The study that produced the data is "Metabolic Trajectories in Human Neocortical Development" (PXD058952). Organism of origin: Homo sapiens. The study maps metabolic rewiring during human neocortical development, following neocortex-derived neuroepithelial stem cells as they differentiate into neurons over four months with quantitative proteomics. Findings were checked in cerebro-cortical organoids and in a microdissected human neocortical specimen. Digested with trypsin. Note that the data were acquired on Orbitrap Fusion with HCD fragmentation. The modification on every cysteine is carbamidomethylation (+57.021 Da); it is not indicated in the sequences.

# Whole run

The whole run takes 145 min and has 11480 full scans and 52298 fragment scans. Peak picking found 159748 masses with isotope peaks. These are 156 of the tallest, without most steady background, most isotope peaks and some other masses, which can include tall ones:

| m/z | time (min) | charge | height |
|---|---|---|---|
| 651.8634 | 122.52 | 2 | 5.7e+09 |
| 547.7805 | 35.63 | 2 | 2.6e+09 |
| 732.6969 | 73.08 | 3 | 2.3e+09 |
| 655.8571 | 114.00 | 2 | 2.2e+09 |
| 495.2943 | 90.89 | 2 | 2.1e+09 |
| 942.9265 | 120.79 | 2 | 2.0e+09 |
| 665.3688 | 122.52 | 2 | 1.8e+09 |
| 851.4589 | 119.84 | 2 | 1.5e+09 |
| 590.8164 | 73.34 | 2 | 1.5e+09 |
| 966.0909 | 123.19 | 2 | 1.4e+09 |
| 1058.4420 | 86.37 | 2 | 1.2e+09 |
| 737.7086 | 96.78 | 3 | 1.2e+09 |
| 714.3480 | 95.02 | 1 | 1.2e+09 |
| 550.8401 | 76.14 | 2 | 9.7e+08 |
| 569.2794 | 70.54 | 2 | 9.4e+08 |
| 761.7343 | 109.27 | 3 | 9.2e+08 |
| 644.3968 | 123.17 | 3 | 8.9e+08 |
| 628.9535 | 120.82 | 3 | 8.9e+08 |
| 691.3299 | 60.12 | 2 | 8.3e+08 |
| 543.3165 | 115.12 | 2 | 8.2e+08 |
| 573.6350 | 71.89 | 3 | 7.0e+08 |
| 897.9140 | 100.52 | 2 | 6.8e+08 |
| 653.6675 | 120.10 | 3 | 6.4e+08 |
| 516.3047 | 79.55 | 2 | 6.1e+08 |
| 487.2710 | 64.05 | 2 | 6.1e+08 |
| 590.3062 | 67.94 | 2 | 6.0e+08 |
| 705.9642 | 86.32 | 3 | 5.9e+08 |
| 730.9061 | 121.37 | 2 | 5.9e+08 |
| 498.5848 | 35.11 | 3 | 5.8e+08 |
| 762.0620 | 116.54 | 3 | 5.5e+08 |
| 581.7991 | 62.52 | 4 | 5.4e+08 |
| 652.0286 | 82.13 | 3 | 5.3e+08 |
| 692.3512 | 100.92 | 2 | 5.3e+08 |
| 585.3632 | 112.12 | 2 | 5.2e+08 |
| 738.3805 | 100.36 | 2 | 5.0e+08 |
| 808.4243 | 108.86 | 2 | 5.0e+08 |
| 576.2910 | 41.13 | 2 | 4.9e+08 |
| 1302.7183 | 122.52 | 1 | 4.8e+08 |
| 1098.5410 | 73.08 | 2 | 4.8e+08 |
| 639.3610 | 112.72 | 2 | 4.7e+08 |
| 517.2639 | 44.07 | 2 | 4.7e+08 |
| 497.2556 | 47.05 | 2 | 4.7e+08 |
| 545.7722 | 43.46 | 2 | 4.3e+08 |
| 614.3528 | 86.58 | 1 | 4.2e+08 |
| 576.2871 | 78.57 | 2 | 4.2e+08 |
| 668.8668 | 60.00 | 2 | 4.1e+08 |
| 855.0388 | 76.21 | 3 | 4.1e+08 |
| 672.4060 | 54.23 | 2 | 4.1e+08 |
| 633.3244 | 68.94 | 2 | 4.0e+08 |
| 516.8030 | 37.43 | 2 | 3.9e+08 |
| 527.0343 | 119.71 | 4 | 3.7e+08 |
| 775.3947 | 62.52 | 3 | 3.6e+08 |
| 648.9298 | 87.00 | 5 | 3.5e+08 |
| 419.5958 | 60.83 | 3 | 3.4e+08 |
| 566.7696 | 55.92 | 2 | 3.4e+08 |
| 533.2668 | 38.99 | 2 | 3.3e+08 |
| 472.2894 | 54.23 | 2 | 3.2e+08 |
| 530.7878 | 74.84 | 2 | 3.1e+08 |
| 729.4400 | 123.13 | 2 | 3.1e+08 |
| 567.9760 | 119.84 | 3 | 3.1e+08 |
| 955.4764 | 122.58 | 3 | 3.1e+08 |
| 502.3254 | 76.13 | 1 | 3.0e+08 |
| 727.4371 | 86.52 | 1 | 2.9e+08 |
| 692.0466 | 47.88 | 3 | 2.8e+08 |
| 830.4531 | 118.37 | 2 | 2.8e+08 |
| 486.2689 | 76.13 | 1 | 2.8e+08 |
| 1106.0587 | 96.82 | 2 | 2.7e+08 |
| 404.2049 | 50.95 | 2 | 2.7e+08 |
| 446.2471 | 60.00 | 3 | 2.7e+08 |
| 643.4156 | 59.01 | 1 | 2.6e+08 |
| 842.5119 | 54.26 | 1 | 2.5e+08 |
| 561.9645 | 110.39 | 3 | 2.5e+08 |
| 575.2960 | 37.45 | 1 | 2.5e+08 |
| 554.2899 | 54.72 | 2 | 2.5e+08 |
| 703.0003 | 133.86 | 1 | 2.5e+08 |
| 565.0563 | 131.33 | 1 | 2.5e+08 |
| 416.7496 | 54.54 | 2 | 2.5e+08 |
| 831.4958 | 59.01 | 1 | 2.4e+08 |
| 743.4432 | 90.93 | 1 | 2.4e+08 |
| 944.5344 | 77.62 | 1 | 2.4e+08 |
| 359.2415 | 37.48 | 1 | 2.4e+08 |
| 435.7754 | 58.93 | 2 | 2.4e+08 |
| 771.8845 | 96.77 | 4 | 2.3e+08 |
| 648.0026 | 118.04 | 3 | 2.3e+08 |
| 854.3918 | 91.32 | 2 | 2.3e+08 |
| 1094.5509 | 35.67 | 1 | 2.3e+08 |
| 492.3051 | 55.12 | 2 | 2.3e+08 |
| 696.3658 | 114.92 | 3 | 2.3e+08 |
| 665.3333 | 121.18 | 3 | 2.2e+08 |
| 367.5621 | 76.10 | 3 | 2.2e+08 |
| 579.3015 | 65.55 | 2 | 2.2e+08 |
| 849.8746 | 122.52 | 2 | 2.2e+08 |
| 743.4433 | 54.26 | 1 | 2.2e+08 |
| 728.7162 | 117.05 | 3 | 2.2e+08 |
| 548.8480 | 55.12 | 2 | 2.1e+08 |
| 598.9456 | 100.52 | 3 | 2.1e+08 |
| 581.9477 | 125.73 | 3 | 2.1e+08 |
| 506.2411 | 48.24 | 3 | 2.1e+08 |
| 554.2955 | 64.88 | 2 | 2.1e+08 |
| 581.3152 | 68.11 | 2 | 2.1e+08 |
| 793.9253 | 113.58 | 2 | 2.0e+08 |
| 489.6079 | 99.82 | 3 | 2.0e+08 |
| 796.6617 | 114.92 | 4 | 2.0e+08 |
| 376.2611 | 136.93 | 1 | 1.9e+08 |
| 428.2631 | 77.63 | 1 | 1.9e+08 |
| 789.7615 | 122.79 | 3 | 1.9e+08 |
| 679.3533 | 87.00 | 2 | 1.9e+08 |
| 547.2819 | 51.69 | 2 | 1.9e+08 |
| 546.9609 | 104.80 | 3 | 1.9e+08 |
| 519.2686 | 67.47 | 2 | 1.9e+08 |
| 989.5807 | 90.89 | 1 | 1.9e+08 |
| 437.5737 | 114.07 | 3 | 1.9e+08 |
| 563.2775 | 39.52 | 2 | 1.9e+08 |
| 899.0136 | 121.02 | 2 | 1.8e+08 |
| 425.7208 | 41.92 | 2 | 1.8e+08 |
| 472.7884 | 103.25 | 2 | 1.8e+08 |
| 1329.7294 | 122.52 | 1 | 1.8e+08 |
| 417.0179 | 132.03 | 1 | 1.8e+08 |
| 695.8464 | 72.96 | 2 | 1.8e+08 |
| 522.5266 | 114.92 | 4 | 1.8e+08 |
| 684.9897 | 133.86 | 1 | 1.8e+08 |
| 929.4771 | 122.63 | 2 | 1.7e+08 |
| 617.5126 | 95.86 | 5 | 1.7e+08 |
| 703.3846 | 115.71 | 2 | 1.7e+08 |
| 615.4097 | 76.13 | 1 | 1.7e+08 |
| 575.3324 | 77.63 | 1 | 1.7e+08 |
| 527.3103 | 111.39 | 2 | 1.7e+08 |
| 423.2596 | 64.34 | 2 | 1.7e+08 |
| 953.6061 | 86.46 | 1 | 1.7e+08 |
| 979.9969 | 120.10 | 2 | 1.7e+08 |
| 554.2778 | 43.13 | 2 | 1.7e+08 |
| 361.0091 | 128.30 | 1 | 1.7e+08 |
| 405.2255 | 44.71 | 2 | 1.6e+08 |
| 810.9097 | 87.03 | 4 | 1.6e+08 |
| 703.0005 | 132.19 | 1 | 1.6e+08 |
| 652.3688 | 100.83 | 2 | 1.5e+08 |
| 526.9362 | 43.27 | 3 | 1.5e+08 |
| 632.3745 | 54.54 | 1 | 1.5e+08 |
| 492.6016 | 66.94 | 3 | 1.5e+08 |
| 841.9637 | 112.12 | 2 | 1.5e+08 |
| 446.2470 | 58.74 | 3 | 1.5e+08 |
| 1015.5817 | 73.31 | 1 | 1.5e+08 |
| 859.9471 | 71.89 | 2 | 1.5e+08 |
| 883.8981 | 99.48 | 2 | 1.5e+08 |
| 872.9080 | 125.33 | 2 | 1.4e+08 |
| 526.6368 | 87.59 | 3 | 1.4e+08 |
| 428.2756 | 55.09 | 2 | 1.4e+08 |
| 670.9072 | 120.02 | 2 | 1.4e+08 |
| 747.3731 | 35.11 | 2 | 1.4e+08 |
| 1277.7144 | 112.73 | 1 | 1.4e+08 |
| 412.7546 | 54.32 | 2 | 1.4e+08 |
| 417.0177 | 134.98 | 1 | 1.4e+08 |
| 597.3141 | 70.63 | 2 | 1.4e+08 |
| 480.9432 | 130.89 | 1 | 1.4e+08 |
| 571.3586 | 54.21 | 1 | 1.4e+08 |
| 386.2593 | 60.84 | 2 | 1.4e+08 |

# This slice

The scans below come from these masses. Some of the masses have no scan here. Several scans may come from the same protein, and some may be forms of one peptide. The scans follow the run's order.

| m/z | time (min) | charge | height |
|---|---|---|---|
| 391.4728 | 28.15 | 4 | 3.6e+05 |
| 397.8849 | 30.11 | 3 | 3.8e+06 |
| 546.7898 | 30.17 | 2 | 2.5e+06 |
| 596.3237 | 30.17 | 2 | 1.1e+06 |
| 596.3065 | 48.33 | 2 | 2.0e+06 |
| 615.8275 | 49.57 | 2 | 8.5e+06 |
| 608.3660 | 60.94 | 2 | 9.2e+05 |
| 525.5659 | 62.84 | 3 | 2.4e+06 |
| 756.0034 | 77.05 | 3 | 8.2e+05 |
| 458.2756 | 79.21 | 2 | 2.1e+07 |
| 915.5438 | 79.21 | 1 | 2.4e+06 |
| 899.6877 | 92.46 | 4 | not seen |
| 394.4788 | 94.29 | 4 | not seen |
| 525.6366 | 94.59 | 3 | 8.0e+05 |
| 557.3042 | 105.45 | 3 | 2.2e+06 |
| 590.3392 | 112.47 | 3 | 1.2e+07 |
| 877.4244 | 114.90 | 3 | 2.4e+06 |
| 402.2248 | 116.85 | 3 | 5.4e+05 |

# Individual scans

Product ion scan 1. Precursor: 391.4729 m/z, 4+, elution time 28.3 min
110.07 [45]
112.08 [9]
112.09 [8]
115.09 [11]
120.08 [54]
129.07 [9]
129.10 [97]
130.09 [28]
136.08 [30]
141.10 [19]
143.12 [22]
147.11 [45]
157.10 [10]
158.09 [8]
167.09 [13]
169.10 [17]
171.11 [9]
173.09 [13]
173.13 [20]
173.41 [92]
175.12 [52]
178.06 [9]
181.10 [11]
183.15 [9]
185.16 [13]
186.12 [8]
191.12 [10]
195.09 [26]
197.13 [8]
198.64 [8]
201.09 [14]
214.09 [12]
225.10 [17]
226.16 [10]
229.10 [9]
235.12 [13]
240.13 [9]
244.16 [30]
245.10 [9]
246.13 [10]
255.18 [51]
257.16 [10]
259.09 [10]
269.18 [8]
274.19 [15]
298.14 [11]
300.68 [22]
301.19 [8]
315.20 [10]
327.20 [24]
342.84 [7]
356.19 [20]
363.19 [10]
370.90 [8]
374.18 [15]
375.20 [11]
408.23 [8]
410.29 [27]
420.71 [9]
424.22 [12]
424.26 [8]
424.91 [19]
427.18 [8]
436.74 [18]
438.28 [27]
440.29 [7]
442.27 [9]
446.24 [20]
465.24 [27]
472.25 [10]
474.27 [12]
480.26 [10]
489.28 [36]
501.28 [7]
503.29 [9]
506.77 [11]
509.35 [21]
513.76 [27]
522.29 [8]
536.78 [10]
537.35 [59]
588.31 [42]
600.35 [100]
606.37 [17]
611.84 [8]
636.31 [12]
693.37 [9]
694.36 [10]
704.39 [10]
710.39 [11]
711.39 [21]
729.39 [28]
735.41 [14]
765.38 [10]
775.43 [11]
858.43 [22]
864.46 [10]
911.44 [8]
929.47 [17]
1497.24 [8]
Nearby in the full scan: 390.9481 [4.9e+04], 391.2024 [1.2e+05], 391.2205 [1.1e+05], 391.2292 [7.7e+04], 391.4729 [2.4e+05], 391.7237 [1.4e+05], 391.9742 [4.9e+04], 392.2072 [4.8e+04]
Suggested sequence: VARPLPAEEPERAK (firm, 99%)
Source protein: DNA (cytosine-5)-methyltransferase 1 (DNMT1, P26358)
Fragment annotation: 147.11 [y(1) +K] | 503.29 [y(4) +ERA] | 600.35 [y(5) +P] | 300.68 [y(5)(2+)] | 729.39 [y(6) +E] | 858.43 [y(7) +E] | 929.47 [y(8) +A] | 465.24 [y(8)(2+)] | 513.76 [y(9)(2+) +P] | 342.84 [y(9)(3+)] | 171.11 [b(2) +VA] | 537.35 [b(5) +RPL] | 269.18 [b(5)(2+)] | 129.10 [y(1)-18] | 130.09 [y(1)-17] | 356.19 [y(6)-18(2+)] | 420.71 [y(7)-18(2+)] | 143.12 [a(2)] | 509.35 [a(5)] | 298.14 [int. PAE] | 427.18 [int. PAEE] | 438.28 [int. ARPL] | 112.09 [imm(R-17)]

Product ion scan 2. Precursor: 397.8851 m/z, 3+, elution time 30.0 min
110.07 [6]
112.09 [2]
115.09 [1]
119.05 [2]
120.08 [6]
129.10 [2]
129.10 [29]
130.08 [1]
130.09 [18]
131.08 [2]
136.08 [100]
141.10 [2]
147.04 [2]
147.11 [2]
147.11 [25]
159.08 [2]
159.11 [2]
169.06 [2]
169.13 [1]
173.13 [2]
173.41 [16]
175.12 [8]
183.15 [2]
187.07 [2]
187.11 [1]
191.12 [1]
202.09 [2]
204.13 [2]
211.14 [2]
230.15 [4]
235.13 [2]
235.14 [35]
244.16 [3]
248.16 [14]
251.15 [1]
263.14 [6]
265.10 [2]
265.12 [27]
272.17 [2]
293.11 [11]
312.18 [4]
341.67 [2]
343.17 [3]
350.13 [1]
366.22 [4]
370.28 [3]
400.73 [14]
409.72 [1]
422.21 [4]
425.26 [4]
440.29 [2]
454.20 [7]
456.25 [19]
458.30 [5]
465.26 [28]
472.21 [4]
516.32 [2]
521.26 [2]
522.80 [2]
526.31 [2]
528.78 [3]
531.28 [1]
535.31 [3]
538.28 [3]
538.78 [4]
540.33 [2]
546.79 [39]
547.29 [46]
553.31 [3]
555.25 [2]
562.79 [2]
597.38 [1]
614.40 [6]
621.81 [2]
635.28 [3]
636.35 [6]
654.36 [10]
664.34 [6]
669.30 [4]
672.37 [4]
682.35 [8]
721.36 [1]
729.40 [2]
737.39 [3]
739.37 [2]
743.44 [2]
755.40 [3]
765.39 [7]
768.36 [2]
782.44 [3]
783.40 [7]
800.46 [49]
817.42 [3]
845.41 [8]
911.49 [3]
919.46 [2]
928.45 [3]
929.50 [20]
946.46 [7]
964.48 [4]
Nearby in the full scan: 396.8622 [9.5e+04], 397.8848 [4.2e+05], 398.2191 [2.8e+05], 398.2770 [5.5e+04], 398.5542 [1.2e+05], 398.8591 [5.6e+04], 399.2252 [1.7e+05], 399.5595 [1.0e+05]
Suggested sequence: VYEGERPLTK (firm, 99%)
Source protein: Endoplasmic reticulum chaperone BiP (HSPA5, P11021)
Fragment annotation: 147.11 [y(1) +K] | 248.16 [y(2) +T] | 458.30 [y(4) +PL] | 614.40 [y(5) +R] | 743.44 [y(6) +E] | 800.46 [y(7) +G] | 400.73 [y(7)(2+)] | 929.50 [y(8) +E] | 465.26 [y(8)(2+)] | 546.79 [y(9)(2+) +Y] | 263.14 [b(2) +VY] | 129.10 [y(1)-18] | 130.09 [y(1)-17] | 230.15 [y(2)-18] | 440.29 [y(4)-18] | 782.44 [y(7)-18] | 911.49 [y(8)-18] | 456.25 [y(8)-18(2+)] | 235.14 [a(2)] | 159.08 [int. EG-28] | 169.06 [int. EG-18] | 183.15 [int. PL-28] | 187.07 [int. EG] | 211.14 [int. PL] | 265.12 [int. YE-28] | 293.11 [int. YE] | 343.17 [int. GER] | 350.13 [int. YEG] | 472.21 [int. EGER] | 112.09 [imm(R-17)] | 136.08 [imm(Y)] | 547.29 [y(9)(2+) iso1]

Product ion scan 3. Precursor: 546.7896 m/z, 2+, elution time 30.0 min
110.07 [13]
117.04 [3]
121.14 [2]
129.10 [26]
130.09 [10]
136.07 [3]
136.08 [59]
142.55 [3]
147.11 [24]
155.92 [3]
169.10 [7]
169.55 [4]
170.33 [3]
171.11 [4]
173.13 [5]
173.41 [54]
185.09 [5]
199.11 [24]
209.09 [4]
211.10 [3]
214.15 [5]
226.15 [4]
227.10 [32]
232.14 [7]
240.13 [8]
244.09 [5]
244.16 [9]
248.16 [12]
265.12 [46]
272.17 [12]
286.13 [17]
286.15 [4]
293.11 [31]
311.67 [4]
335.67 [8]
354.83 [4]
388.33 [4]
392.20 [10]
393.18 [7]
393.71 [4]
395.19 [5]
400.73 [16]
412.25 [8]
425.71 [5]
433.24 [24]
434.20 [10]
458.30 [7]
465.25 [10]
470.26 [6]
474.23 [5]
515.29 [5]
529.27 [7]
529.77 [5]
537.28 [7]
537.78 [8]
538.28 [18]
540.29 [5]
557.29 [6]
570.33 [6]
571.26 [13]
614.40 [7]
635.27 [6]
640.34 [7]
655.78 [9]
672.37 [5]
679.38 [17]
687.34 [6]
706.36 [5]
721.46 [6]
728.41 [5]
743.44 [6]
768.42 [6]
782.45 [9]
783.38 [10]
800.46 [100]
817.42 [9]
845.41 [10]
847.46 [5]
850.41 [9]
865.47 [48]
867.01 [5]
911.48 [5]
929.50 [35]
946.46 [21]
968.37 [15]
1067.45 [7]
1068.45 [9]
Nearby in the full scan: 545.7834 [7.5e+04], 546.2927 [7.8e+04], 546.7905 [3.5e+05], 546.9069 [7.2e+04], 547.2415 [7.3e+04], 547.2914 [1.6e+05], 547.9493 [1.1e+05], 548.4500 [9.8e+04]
Against scan 2, the neutral mass is about 99.07 Da lighter. Shared peaks include that scan's y(2), y(4), y(5), y(6), y(7), y(7)(2+), y(8) and y(8)(2+).
Suggested sequence: YEGERPLTK (firm, 99%)
Source protein: Endoplasmic reticulum chaperone BiP (HSPA5, P11021)
Fragment annotation: 147.11 [y(1) +K] | 248.16 [y(2) +T] | 458.30 [y(4) +PL] | 614.40 [y(5) +R] | 743.44 [y(6) +E] | 800.46 [y(7) +G] | 400.73 [y(7)(2+)] | 929.50 [y(8) +E] | 465.25 [y(8)(2+)] | 293.11 [b(2) +YE] | 635.27 [b(5) +GER] | 845.41 [b(7) +PL] | 946.46 [b(8) +T] | 129.10 [y(1)-18] | 130.09 [y(1)-17] | 782.45 [y(7)-18] | 911.48 [y(8)-18] | 265.12 [a(2)] | 817.42 [a(7)] | 537.78 [parent-18(2+)] | 538.28 [parent-17(2+)] | 286.15 [int. ER] | 136.08 [imm(Y)]

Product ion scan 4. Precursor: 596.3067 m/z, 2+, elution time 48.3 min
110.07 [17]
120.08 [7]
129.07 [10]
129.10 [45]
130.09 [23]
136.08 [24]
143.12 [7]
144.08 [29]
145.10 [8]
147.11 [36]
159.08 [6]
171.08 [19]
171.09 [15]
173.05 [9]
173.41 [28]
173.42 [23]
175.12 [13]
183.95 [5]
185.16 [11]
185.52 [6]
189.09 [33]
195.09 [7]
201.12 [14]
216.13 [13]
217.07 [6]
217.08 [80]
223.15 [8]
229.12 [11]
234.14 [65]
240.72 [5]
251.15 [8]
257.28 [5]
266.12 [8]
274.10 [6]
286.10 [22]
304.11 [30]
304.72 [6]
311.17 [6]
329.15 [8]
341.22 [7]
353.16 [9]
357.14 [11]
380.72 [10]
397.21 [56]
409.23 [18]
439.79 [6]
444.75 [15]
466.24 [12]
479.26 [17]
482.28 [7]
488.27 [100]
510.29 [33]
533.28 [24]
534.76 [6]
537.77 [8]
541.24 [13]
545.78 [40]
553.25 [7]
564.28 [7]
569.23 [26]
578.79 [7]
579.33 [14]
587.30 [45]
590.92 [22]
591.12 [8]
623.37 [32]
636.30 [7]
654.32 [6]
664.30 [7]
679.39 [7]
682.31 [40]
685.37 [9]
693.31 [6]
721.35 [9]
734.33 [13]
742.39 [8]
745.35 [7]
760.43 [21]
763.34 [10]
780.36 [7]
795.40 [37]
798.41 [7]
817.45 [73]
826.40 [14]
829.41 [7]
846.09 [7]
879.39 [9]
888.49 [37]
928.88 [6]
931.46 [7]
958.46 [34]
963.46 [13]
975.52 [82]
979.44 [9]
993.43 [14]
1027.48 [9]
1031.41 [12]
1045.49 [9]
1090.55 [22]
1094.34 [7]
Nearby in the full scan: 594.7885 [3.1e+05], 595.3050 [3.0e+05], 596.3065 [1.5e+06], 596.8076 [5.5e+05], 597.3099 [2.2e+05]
Suggested sequence: TDSAGHILYSK (firm, 99%)
Source protein: Transmembrane emp24 domain-containing protein 10 (TMED10, P49755)
Fragment annotation: 147.11 [y(1) +K] | 234.14 [y(2) +S] | 397.21 [y(3) +Y] | 510.29 [y(4) +L] | 623.37 [y(5) +I] | 760.43 [y(6) +H] | 380.72 [y(6)(2+)] | 817.45 [y(7) +G] | 409.23 [y(7)(2+)] | 888.49 [y(8) +A] | 444.75 [y(8)(2+)] | 975.52 [y(9) +S] | 488.27 [y(9)(2+)] | 1090.55 [y(10) +D] | 545.78 [y(10)(2+)] | 217.08 [b(2) +TD] | 304.11 [b(3) +S] | 569.23 [b(6) +AGH] | 682.31 [b(7) +I] | 795.40 [b(8) +L] | 958.46 [b(9) +Y] | 1045.49 [b(10) +S] | 129.10 [y(1)-18] | 130.09 [y(1)-17] | 216.13 [y(2)-18] | 479.26 [y(9)-18(2+)] | 286.10 [b(3)-18] | 357.14 [b(4)-18] | 664.30 [b(7)-18] | 1027.48 [b(10)-18] | 189.09 [a(2)] | 541.24 [a(6)] | 587.30 [parent-18(2+)] | 129.07 [int. AG] | 159.08 [int. SA] | 195.09 [int. GH] | 223.15 [int. HI-28] | 251.15 [int. HI] | 266.12 [int. AGH] | 274.10 [int. DSA] | 353.16 [int. SAGH] | 110.07 [imm(H)] | 136.08 [imm(Y)]

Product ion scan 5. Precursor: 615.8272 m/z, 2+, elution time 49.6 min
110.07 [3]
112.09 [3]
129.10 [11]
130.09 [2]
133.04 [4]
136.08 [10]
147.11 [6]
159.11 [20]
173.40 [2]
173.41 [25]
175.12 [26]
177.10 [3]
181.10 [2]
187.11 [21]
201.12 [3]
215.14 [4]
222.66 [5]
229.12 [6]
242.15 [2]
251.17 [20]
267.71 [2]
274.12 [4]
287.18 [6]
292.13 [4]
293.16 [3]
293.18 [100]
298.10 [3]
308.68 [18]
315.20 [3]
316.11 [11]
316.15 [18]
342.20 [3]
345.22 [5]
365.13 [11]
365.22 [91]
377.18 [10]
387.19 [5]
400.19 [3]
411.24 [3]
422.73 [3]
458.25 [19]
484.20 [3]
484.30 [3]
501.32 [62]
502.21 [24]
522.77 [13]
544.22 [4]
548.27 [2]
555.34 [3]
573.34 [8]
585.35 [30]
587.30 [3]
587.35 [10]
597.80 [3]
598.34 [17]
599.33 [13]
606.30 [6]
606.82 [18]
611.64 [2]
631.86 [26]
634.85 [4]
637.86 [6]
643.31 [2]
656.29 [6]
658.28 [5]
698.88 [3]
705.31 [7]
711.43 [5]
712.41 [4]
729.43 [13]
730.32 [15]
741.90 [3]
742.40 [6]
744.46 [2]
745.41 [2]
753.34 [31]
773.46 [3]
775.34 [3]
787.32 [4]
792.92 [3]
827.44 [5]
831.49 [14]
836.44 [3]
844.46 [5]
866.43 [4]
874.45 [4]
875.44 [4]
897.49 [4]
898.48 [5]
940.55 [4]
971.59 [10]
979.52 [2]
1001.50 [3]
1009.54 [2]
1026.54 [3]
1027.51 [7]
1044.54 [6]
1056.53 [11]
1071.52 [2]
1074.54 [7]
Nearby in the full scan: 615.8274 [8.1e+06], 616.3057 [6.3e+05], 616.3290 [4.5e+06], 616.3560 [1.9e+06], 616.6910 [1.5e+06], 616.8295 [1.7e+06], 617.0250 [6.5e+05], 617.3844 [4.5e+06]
Suggested sequence: EVSVEADRLGR (fair, 70%); EVSVEDARLGR (speculative, 5%)
Two adjacent residues could be the other way round.
Fragment annotation (first sequence): 175.12 [y(1) +R] | 345.22 [y(3) +LG] | 501.32 [y(4) +R] | 308.68 [y(5)(2+) +D] | 458.25 [y(8)(2+) +VEA] | 229.12 [b(2) +EV] | 316.15 [b(3) +S] | 730.32 [b(7)] | 1056.53 [b(10) +RLG] | 484.30 [y(4)-17] | 598.34 [y(5)-18] | 599.33 [y(5)-17] | 897.49 [y(8)-18] | 898.48 [y(8)-17] | 201.12 [a(2)] | 606.82 [parent-18(2+)] | 298.10 [int. EAD-18] | 316.11 [int. EAD] | 387.19 [int. SVEA] | 112.09 [imm(R-17)]

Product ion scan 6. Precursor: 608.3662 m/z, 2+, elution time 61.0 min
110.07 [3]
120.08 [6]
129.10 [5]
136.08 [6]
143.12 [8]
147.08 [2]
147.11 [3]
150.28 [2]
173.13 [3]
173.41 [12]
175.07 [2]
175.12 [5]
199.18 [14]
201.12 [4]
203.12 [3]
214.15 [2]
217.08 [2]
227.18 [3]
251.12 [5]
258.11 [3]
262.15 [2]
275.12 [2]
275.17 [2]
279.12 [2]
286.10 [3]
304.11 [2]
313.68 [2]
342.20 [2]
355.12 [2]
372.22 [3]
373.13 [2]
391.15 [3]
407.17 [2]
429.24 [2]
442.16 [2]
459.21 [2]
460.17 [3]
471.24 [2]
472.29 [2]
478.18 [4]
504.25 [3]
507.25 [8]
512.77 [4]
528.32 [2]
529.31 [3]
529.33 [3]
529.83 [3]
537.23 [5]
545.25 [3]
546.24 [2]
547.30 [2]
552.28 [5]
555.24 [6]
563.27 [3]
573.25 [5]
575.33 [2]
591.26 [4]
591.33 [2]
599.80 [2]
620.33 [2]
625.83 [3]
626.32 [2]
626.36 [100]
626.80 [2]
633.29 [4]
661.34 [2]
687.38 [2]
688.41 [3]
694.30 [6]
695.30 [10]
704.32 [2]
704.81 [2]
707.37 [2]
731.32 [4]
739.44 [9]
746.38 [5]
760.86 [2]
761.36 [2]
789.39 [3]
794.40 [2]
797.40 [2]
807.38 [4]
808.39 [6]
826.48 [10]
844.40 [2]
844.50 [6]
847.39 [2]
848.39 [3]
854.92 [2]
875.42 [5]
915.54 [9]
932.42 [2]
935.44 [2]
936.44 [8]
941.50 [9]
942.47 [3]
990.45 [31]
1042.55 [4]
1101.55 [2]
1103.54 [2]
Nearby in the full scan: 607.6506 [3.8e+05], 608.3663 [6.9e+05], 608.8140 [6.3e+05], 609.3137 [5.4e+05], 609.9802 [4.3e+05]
Suggested sequence: SAK(me)AGVIFPVGR (tentative, 40%)
Source protein: Core histone macro-H2A.1 (MACROH2A1, O75367), if the peptide is right
Fragment annotation: 175.12 [y(1) +R] | 575.33 [y(5)] | 688.41 [y(6) +I] | 844.50 [y(8) +GV] | 915.54 [y(9) +A] | 529.33 [y(10)(2+) +K(me)] | 372.22 [b(4)] | 429.24 [b(5) +G] | 528.32 [b(6) +V] | 120.08 [imm(F)] | 529.83 [y(10)(2+) iso1]

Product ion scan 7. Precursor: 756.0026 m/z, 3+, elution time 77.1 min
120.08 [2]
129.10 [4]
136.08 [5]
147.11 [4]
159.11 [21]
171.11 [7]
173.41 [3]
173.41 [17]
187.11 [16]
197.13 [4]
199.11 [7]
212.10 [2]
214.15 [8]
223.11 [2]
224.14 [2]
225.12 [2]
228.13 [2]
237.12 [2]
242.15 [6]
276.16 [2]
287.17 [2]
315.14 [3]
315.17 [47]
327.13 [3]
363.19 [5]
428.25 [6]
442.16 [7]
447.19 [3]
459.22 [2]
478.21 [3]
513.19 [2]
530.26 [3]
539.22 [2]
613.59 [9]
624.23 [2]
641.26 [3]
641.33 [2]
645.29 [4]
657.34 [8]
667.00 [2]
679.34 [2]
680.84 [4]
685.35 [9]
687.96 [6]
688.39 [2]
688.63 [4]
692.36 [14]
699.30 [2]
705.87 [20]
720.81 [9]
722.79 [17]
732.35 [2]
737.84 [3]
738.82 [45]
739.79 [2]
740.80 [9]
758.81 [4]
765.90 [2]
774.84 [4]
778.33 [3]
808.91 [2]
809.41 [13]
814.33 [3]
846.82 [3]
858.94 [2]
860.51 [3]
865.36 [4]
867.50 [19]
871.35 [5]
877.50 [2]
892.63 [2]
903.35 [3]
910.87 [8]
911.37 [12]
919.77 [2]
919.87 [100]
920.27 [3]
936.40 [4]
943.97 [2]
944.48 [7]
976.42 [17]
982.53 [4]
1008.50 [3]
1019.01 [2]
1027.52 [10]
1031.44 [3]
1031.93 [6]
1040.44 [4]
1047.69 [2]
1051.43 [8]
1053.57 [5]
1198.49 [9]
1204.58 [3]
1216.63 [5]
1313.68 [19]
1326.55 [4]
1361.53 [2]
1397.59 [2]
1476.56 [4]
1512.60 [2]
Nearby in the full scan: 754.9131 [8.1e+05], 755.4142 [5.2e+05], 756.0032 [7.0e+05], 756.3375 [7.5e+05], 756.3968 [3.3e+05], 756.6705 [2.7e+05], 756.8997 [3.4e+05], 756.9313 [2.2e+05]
Suggested sequence: SVQLPNDDAQFDASHYDSEK (firm, 99%)
Source protein: Histone-binding protein RBBP4 (RBBP4, Q09028)
Fragment annotation: 147.11 [y(1) +K] | 276.16 [y(2) +E] | 363.19 [y(3) +S] | 478.21 [y(4) +D] | 778.33 [y(6) +HY] | 865.36 [y(7) +S] | 936.40 [y(8) +A] | 1051.43 [y(9) +D] | 1198.49 [y(10) +F] | 1326.55 [y(11) +Q] | 1397.59 [y(12) +A] | 699.30 [y(12)(2+)] | 814.33 [y(14)(2+) +DD] | 871.35 [y(15)(2+) +N] | 919.87 [y(16)(2+) +P] | 976.42 [y(17)(2+) +L] | 1040.44 [y(18)(2+) +Q] | 187.11 [b(2) +SV] | 315.17 [b(3) +Q] | 428.25 [b(4) +L] | 129.10 [y(1)-18] | 910.87 [y(16)-18(2+)] | 911.37 [y(16)-17(2+)] | 1031.44 [y(18)-18(2+)] | 1031.93 [y(18)-17(2+)] | 159.11 [a(2)] | 287.17 [a(3)] | 212.10 [int. PN] | 214.15 [int. QL-28] | 228.13 [int. VQ] | 242.15 [int. QL] | 327.13 [int. PND] | 442.16 [int. PNDD] | 513.19 [int. PNDDA] | 120.08 [imm(F)] | 136.08 [imm(Y)]

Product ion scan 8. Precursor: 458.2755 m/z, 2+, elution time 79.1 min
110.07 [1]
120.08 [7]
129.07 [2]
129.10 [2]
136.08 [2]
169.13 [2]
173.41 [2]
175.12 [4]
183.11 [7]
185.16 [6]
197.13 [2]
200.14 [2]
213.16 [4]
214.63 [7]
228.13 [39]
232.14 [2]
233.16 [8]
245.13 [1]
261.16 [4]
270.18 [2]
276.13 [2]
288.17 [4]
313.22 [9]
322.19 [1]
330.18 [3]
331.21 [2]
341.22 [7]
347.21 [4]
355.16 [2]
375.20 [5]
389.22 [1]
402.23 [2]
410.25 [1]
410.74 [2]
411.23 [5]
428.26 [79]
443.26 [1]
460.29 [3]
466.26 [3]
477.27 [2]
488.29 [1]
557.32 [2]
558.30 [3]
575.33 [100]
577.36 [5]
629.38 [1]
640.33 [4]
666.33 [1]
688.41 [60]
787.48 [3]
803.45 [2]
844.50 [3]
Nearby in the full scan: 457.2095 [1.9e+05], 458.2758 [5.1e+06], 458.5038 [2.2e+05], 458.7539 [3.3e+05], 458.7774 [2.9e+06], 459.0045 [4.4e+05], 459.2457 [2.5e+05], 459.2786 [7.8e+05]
Suggested sequence: AGVIFPVGR (firm, 99%)
Source protein: Core histone macro-H2A.1 (MACROH2A1, O75367) (or a close relative)
Fragment annotation: 175.12 [y(1) +R] | 232.14 [y(2) +G] | 331.21 [y(3) +V] | 428.26 [y(4) +P] | 214.63 [y(4)(2+)] | 575.33 [y(5) +F] | 288.17 [y(5)(2+)] | 688.41 [y(6) +I] | 787.48 [y(7) +V] | 844.50 [y(8) +G] | 129.07 [b(2) +AG] | 228.13 [b(3) +V] | 341.22 [b(4) +I] | 488.29 [b(5) +F] | 410.25 [y(4)-18] | 411.23 [y(4)-17] | 558.30 [y(5)-17] | 200.14 [a(3)] | 313.22 [a(4)] | 460.29 [a(5)] | 169.13 [int. PV-28] | 185.16 [int. VI-28] | 197.13 [int. PV] | 213.16 [int. VI] | 233.16 [int. IF-28] | 245.13 [int. FP] | 261.16 [int. IF] | 270.18 [int. GVI] | 120.08 [imm(F)]

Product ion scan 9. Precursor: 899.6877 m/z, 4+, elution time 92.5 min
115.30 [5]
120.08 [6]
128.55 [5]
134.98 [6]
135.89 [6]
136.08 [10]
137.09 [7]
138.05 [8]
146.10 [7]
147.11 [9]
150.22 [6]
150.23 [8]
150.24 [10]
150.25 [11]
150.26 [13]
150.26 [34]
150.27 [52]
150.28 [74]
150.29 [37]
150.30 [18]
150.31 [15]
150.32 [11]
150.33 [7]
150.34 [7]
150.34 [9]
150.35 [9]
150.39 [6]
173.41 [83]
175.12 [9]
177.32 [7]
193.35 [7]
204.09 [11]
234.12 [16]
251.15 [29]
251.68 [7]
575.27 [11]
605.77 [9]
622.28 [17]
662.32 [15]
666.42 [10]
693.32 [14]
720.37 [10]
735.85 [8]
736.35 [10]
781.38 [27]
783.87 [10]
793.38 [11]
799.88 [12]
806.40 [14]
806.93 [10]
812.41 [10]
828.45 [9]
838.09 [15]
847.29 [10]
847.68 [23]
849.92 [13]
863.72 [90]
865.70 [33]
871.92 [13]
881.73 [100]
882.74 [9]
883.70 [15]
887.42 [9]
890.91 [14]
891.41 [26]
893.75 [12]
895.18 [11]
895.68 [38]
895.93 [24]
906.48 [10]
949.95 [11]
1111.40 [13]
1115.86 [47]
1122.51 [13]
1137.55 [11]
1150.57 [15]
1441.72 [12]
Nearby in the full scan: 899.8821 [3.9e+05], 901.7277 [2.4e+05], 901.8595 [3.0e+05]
Suggested sequence: LHSFESHKDEIFQVQWSPHNETILASSGTDR (good, 90%)
Source protein: Histone-binding protein RBBP4 (RBBP4, Q09028)
Fragment annotation: 175.12 [y(1) +R] | 622.28 [y(6)] | 693.32 [y(7) +A] | 806.40 [y(8) +L] | 949.95 [y(17)(2+)] | 1115.86 [y(29)(3+)] | 251.15 [b(2) +LH] | 605.77 [b(10)(2+)] | 662.32 [b(11)(2+) +I] | 735.85 [b(12)(2+) +F] | 799.88 [b(13)(2+) +Q] | 783.87 [y(15)-18(2+)] | 234.12 [b(4)-18(2+)] | 895.18 [parent-18(4+)] | 120.08 [imm(F)] | 736.35 [b(12)(2+) iso1]

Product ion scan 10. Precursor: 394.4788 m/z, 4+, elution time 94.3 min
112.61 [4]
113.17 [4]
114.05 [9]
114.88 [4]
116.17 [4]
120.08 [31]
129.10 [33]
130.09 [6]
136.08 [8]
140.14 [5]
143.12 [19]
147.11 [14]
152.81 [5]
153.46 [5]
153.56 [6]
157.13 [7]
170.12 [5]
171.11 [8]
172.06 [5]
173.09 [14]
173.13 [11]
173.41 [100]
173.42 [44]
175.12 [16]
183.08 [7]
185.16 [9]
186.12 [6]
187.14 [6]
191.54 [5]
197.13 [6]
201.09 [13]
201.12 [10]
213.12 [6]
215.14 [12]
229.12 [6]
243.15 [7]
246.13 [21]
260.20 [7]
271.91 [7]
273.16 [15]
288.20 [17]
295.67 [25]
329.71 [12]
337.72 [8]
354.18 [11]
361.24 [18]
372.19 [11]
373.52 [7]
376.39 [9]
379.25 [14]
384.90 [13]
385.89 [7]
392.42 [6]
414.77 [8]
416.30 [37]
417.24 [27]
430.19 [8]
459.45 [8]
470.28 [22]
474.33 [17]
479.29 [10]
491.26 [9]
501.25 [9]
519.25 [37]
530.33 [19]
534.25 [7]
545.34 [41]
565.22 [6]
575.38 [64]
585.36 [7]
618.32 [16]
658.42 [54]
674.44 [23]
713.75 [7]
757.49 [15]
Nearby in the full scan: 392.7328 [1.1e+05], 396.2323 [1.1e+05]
Suggested sequence: GGKEFVEAVLELRK (firm, 99%)
Source protein: Core histone macro-H2A.1 (MACROH2A1, O75367)
Fragment annotation: 147.11 [y(1) +K] | 416.30 [y(3) +LR] | 545.34 [y(4) +E] | 658.42 [y(5) +L] | 329.71 [y(5)(2+)] | 757.49 [y(6) +V] | 379.25 [y(6)(2+)] | 414.77 [y(7)(2+) +A] | 479.29 [y(8)(2+) +E] | 243.15 [b(3) +GGK] | 372.19 [b(4) +E] | 519.25 [b(5) +F] | 618.32 [b(6) +V] | 129.10 [y(1)-18] | 130.09 [y(1)-17] | 470.28 [y(8)-18(2+)] | 354.18 [b(4)-18] | 501.25 [b(5)-18] | 491.26 [a(5)] | 120.08 [imm(F)]

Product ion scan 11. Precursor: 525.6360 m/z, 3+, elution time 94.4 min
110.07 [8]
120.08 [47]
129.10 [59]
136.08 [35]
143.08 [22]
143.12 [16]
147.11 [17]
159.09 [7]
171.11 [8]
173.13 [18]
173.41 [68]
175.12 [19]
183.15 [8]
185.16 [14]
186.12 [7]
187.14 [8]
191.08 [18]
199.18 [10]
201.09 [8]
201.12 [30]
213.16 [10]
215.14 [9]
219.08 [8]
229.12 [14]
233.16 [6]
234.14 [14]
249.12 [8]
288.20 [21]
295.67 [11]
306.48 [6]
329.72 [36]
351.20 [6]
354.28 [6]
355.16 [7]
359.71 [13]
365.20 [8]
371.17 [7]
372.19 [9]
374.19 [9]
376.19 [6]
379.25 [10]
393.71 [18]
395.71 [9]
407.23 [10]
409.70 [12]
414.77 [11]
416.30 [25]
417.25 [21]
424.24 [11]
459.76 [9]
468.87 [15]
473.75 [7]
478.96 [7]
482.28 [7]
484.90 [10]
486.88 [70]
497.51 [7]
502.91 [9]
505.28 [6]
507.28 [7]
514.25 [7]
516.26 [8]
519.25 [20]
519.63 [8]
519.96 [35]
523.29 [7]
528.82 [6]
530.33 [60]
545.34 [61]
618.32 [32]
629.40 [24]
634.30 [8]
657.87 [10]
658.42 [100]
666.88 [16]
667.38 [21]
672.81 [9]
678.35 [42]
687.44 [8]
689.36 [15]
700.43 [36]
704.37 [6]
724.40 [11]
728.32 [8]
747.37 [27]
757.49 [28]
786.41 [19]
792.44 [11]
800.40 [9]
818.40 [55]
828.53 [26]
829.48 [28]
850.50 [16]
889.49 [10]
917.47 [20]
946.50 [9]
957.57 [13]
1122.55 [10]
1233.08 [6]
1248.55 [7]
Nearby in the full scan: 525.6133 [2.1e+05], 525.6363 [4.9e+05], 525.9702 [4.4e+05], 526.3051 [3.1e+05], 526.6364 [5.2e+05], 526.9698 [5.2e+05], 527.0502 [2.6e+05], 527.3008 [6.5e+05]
The same neutral mass as scan 10, at another charge and at about the same time. Recurring here: scan 10's y(1), y(3), y(4), y(5), y(5)(2+), y(6), y(6)(2+) and y(7)(2+).
Suggested sequence: GGKEFVEAVLELRK (firm, 99%)
Source protein: Core histone macro-H2A.1 (MACROH2A1, O75367)
Fragment annotation: 147.11 [y(1) +K] | 416.30 [y(3) +LR] | 545.34 [y(4) +E] | 658.42 [y(5) +L] | 329.72 [y(5)(2+)] | 757.49 [y(6) +V] | 379.25 [y(6)(2+)] | 828.53 [y(7) +A] | 414.77 [y(7)(2+)] | 957.57 [y(8) +E] | 528.82 [y(9)(2+) +V] | 666.88 [y(11)(2+) +EF] | 372.19 [b(4)] | 519.25 [b(5) +F] | 618.32 [b(6) +V] | 747.37 [b(7) +E] | 374.19 [b(7)(2+)] | 818.40 [b(8) +A] | 409.70 [b(8)(2+)] | 917.47 [b(9) +V] | 129.10 [y(1)-18] | 657.87 [y(11)-18(2+)] | 355.16 [b(4)-17] | 800.40 [b(8)-18] | 519.63 [parent-18(3+)] | 519.96 [parent-17(3+)] | 376.19 [int. EFV] | 120.08 [imm(F)] | 667.38 [y(11)(2+) iso1]

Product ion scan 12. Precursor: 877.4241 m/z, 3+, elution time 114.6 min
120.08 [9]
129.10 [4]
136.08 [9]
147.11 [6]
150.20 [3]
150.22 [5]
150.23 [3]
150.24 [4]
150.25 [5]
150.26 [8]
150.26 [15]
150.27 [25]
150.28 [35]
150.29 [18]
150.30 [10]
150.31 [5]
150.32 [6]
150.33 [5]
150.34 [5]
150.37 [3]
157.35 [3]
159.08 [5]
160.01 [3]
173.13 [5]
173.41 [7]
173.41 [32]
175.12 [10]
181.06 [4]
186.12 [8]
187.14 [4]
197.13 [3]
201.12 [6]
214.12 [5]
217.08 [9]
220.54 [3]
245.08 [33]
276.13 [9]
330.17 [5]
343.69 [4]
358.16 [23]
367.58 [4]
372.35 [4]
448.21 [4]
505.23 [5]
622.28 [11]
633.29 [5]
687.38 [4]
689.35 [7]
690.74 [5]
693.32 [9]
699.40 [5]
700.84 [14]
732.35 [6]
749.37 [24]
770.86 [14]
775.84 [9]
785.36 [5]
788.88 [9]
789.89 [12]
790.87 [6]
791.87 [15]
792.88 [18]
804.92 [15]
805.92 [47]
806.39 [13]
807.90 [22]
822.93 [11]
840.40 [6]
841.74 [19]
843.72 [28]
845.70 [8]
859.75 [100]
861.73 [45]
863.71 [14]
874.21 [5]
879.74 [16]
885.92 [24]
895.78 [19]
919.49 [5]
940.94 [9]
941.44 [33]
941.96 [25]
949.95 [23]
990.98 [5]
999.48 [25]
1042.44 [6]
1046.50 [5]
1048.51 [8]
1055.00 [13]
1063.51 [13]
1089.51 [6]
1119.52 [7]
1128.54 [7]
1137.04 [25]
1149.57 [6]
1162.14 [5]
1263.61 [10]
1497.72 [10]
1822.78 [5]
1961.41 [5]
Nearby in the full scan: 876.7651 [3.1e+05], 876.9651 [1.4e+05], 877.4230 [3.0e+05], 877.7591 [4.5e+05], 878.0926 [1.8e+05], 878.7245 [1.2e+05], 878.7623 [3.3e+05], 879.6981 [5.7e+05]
Against scan 9, the neutral mass is about 965.47 Da lighter. The peaks in common include scan 9's y(1), y(6), y(7), y(8) and y(17)(2+).
Suggested sequence: DEIFQVQWSPHNETILASSGTDR (firm, 98%)
Source protein: Histone-binding protein RBBP4 (RBBP4, Q09028)
Fragment annotation: 175.12 [y(1) +R] | 448.21 [y(4) +GTD] | 622.28 [y(6) +SS] | 693.32 [y(7) +A] | 806.39 [y(8) +L] | 919.49 [y(9) +I] | 1149.57 [y(11) +ET] | 1263.61 [y(12) +N] | 700.84 [y(13)(2+) +H] | 1497.72 [y(14) +P] | 749.37 [y(14)(2+)] | 792.88 [y(15)(2+) +S] | 885.92 [y(16)(2+) +W] | 949.95 [y(17)(2+) +Q] | 999.48 [y(18)(2+) +V] | 1063.51 [y(19)(2+) +Q] | 1137.04 [y(20)(2+) +F] | 245.08 [b(2) +DE] | 358.16 [b(3) +I] | 505.23 [b(4) +F] | 633.29 [b(5) +Q] | 732.35 [b(6) +V] | 1046.50 [b(8) +QW] | 1048.51 [b(18)(2+)] | 940.94 [y(17)-18(2+)] | 941.44 [y(17)-17(2+)] | 990.98 [y(18)-17(2+)] | 1055.00 [y(19)-17(2+)] | 1128.54 [y(20)-17(2+)] | 217.08 [a(2)] | 330.17 [a(3)] | 120.08 [imm(F)]

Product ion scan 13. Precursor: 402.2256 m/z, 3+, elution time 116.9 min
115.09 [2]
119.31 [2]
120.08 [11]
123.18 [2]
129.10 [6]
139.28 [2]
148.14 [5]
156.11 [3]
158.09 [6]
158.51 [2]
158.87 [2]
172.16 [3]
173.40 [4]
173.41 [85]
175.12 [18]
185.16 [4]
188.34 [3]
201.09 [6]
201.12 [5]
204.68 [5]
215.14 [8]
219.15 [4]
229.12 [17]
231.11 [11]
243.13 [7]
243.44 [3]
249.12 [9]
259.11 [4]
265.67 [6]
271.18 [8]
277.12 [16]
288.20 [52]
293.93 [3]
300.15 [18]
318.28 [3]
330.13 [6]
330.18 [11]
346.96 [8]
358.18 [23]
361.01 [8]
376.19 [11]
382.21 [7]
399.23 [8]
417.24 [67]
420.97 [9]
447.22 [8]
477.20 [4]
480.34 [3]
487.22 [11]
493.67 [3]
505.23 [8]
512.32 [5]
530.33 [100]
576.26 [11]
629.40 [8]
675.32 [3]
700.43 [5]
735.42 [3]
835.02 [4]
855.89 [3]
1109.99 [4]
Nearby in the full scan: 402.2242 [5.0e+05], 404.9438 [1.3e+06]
Suggested sequence: EFVEAVLELR (firm, 99%)
Source protein: Core histone macro-H2A.1 (MACROH2A1, O75367)
Fragment annotation: 175.12 [y(1) +R] | 288.20 [y(2) +L] | 417.24 [y(3) +E] | 530.33 [y(4) +L] | 265.67 [y(4)(2+)] | 629.40 [y(5) +V] | 700.43 [y(6) +A] | 277.12 [b(2) +EF] | 376.19 [b(3) +V] | 505.23 [b(4) +E] | 576.26 [b(5) +A] | 158.09 [y(1)-17] | 271.18 [y(2)-17] | 399.23 [y(3)-18] | 512.32 [y(4)-18] | 259.11 [b(2)-18] | 358.18 [b(3)-18] | 487.22 [b(4)-18] | 249.12 [a(2)] | 201.09 [int. EA] | 201.12 [int. VE-28] | 215.14 [int. LE-28] | 229.12 [int. VE] | 243.13 [int. LE] | 300.15 [int. VEA] | 447.22 [int. FVEA] | 120.08 [imm(F)]

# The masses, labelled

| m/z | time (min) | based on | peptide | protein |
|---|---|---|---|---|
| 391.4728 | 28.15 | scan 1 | VARPLPAEEPERAK | DNMT1 |
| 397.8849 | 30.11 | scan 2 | VYEGERPLTK | HSPA5 |
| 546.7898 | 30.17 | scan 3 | YEGERPLTK | HSPA5 |
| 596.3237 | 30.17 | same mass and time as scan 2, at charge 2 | VYEGERPLTK | HSPA5 |
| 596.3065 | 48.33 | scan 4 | TDSAGHILYSK | TMED10 |
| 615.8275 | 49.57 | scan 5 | EVSVEADRLGR (uncertain) | - |
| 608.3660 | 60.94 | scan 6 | SAK(me)AGVIFPVGR (only a guess) | MACROH2A1, if the peptide is right |
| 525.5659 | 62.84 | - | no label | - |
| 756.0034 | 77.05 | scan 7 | SVQLPNDDAQFDASHYDSEK | RBBP4 |
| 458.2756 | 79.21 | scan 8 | AGVIFPVGR | MACROH2A1 (or a close relative) |
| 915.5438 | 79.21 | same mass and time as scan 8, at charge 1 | AGVIFPVGR | MACROH2A1 (or a close relative) |
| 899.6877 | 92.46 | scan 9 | LHSFESHKDEIFQVQWSPHNETILASSGTDR | RBBP4 |
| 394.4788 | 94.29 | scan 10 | GGKEFVEAVLELRK | MACROH2A1 |
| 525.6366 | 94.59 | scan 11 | GGKEFVEAVLELRK | MACROH2A1 |
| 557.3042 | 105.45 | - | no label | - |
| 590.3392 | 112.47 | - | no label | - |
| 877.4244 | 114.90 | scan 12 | DEIFQVQWSPHNETILASSGTDR | RBBP4 |
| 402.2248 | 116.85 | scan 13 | EFVEAVLELR | MACROH2A1 |

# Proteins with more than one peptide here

- Scans 2 and 3: 2 peptides of Endoplasmic reticulum chaperone BiP (HSPA5, P11021). These scans cover residues 465-474 of its 654 residues.
- Scans 7, 9 and 12: 3 peptides of Histone-binding protein RBBP4 (RBBP4, Q09028). These scans cover residues 83-102 and 310-340 of its 425 residues.
- Scans 8, 10, 11 and 13: 3 peptides of Core histone macro-H2A.1 (MACROH2A1, O75367). These scans cover residues 19-27 and 234-247 of its 369 residues. 1 of the peptides could also come from a close relative. Scan 6 may belong here too.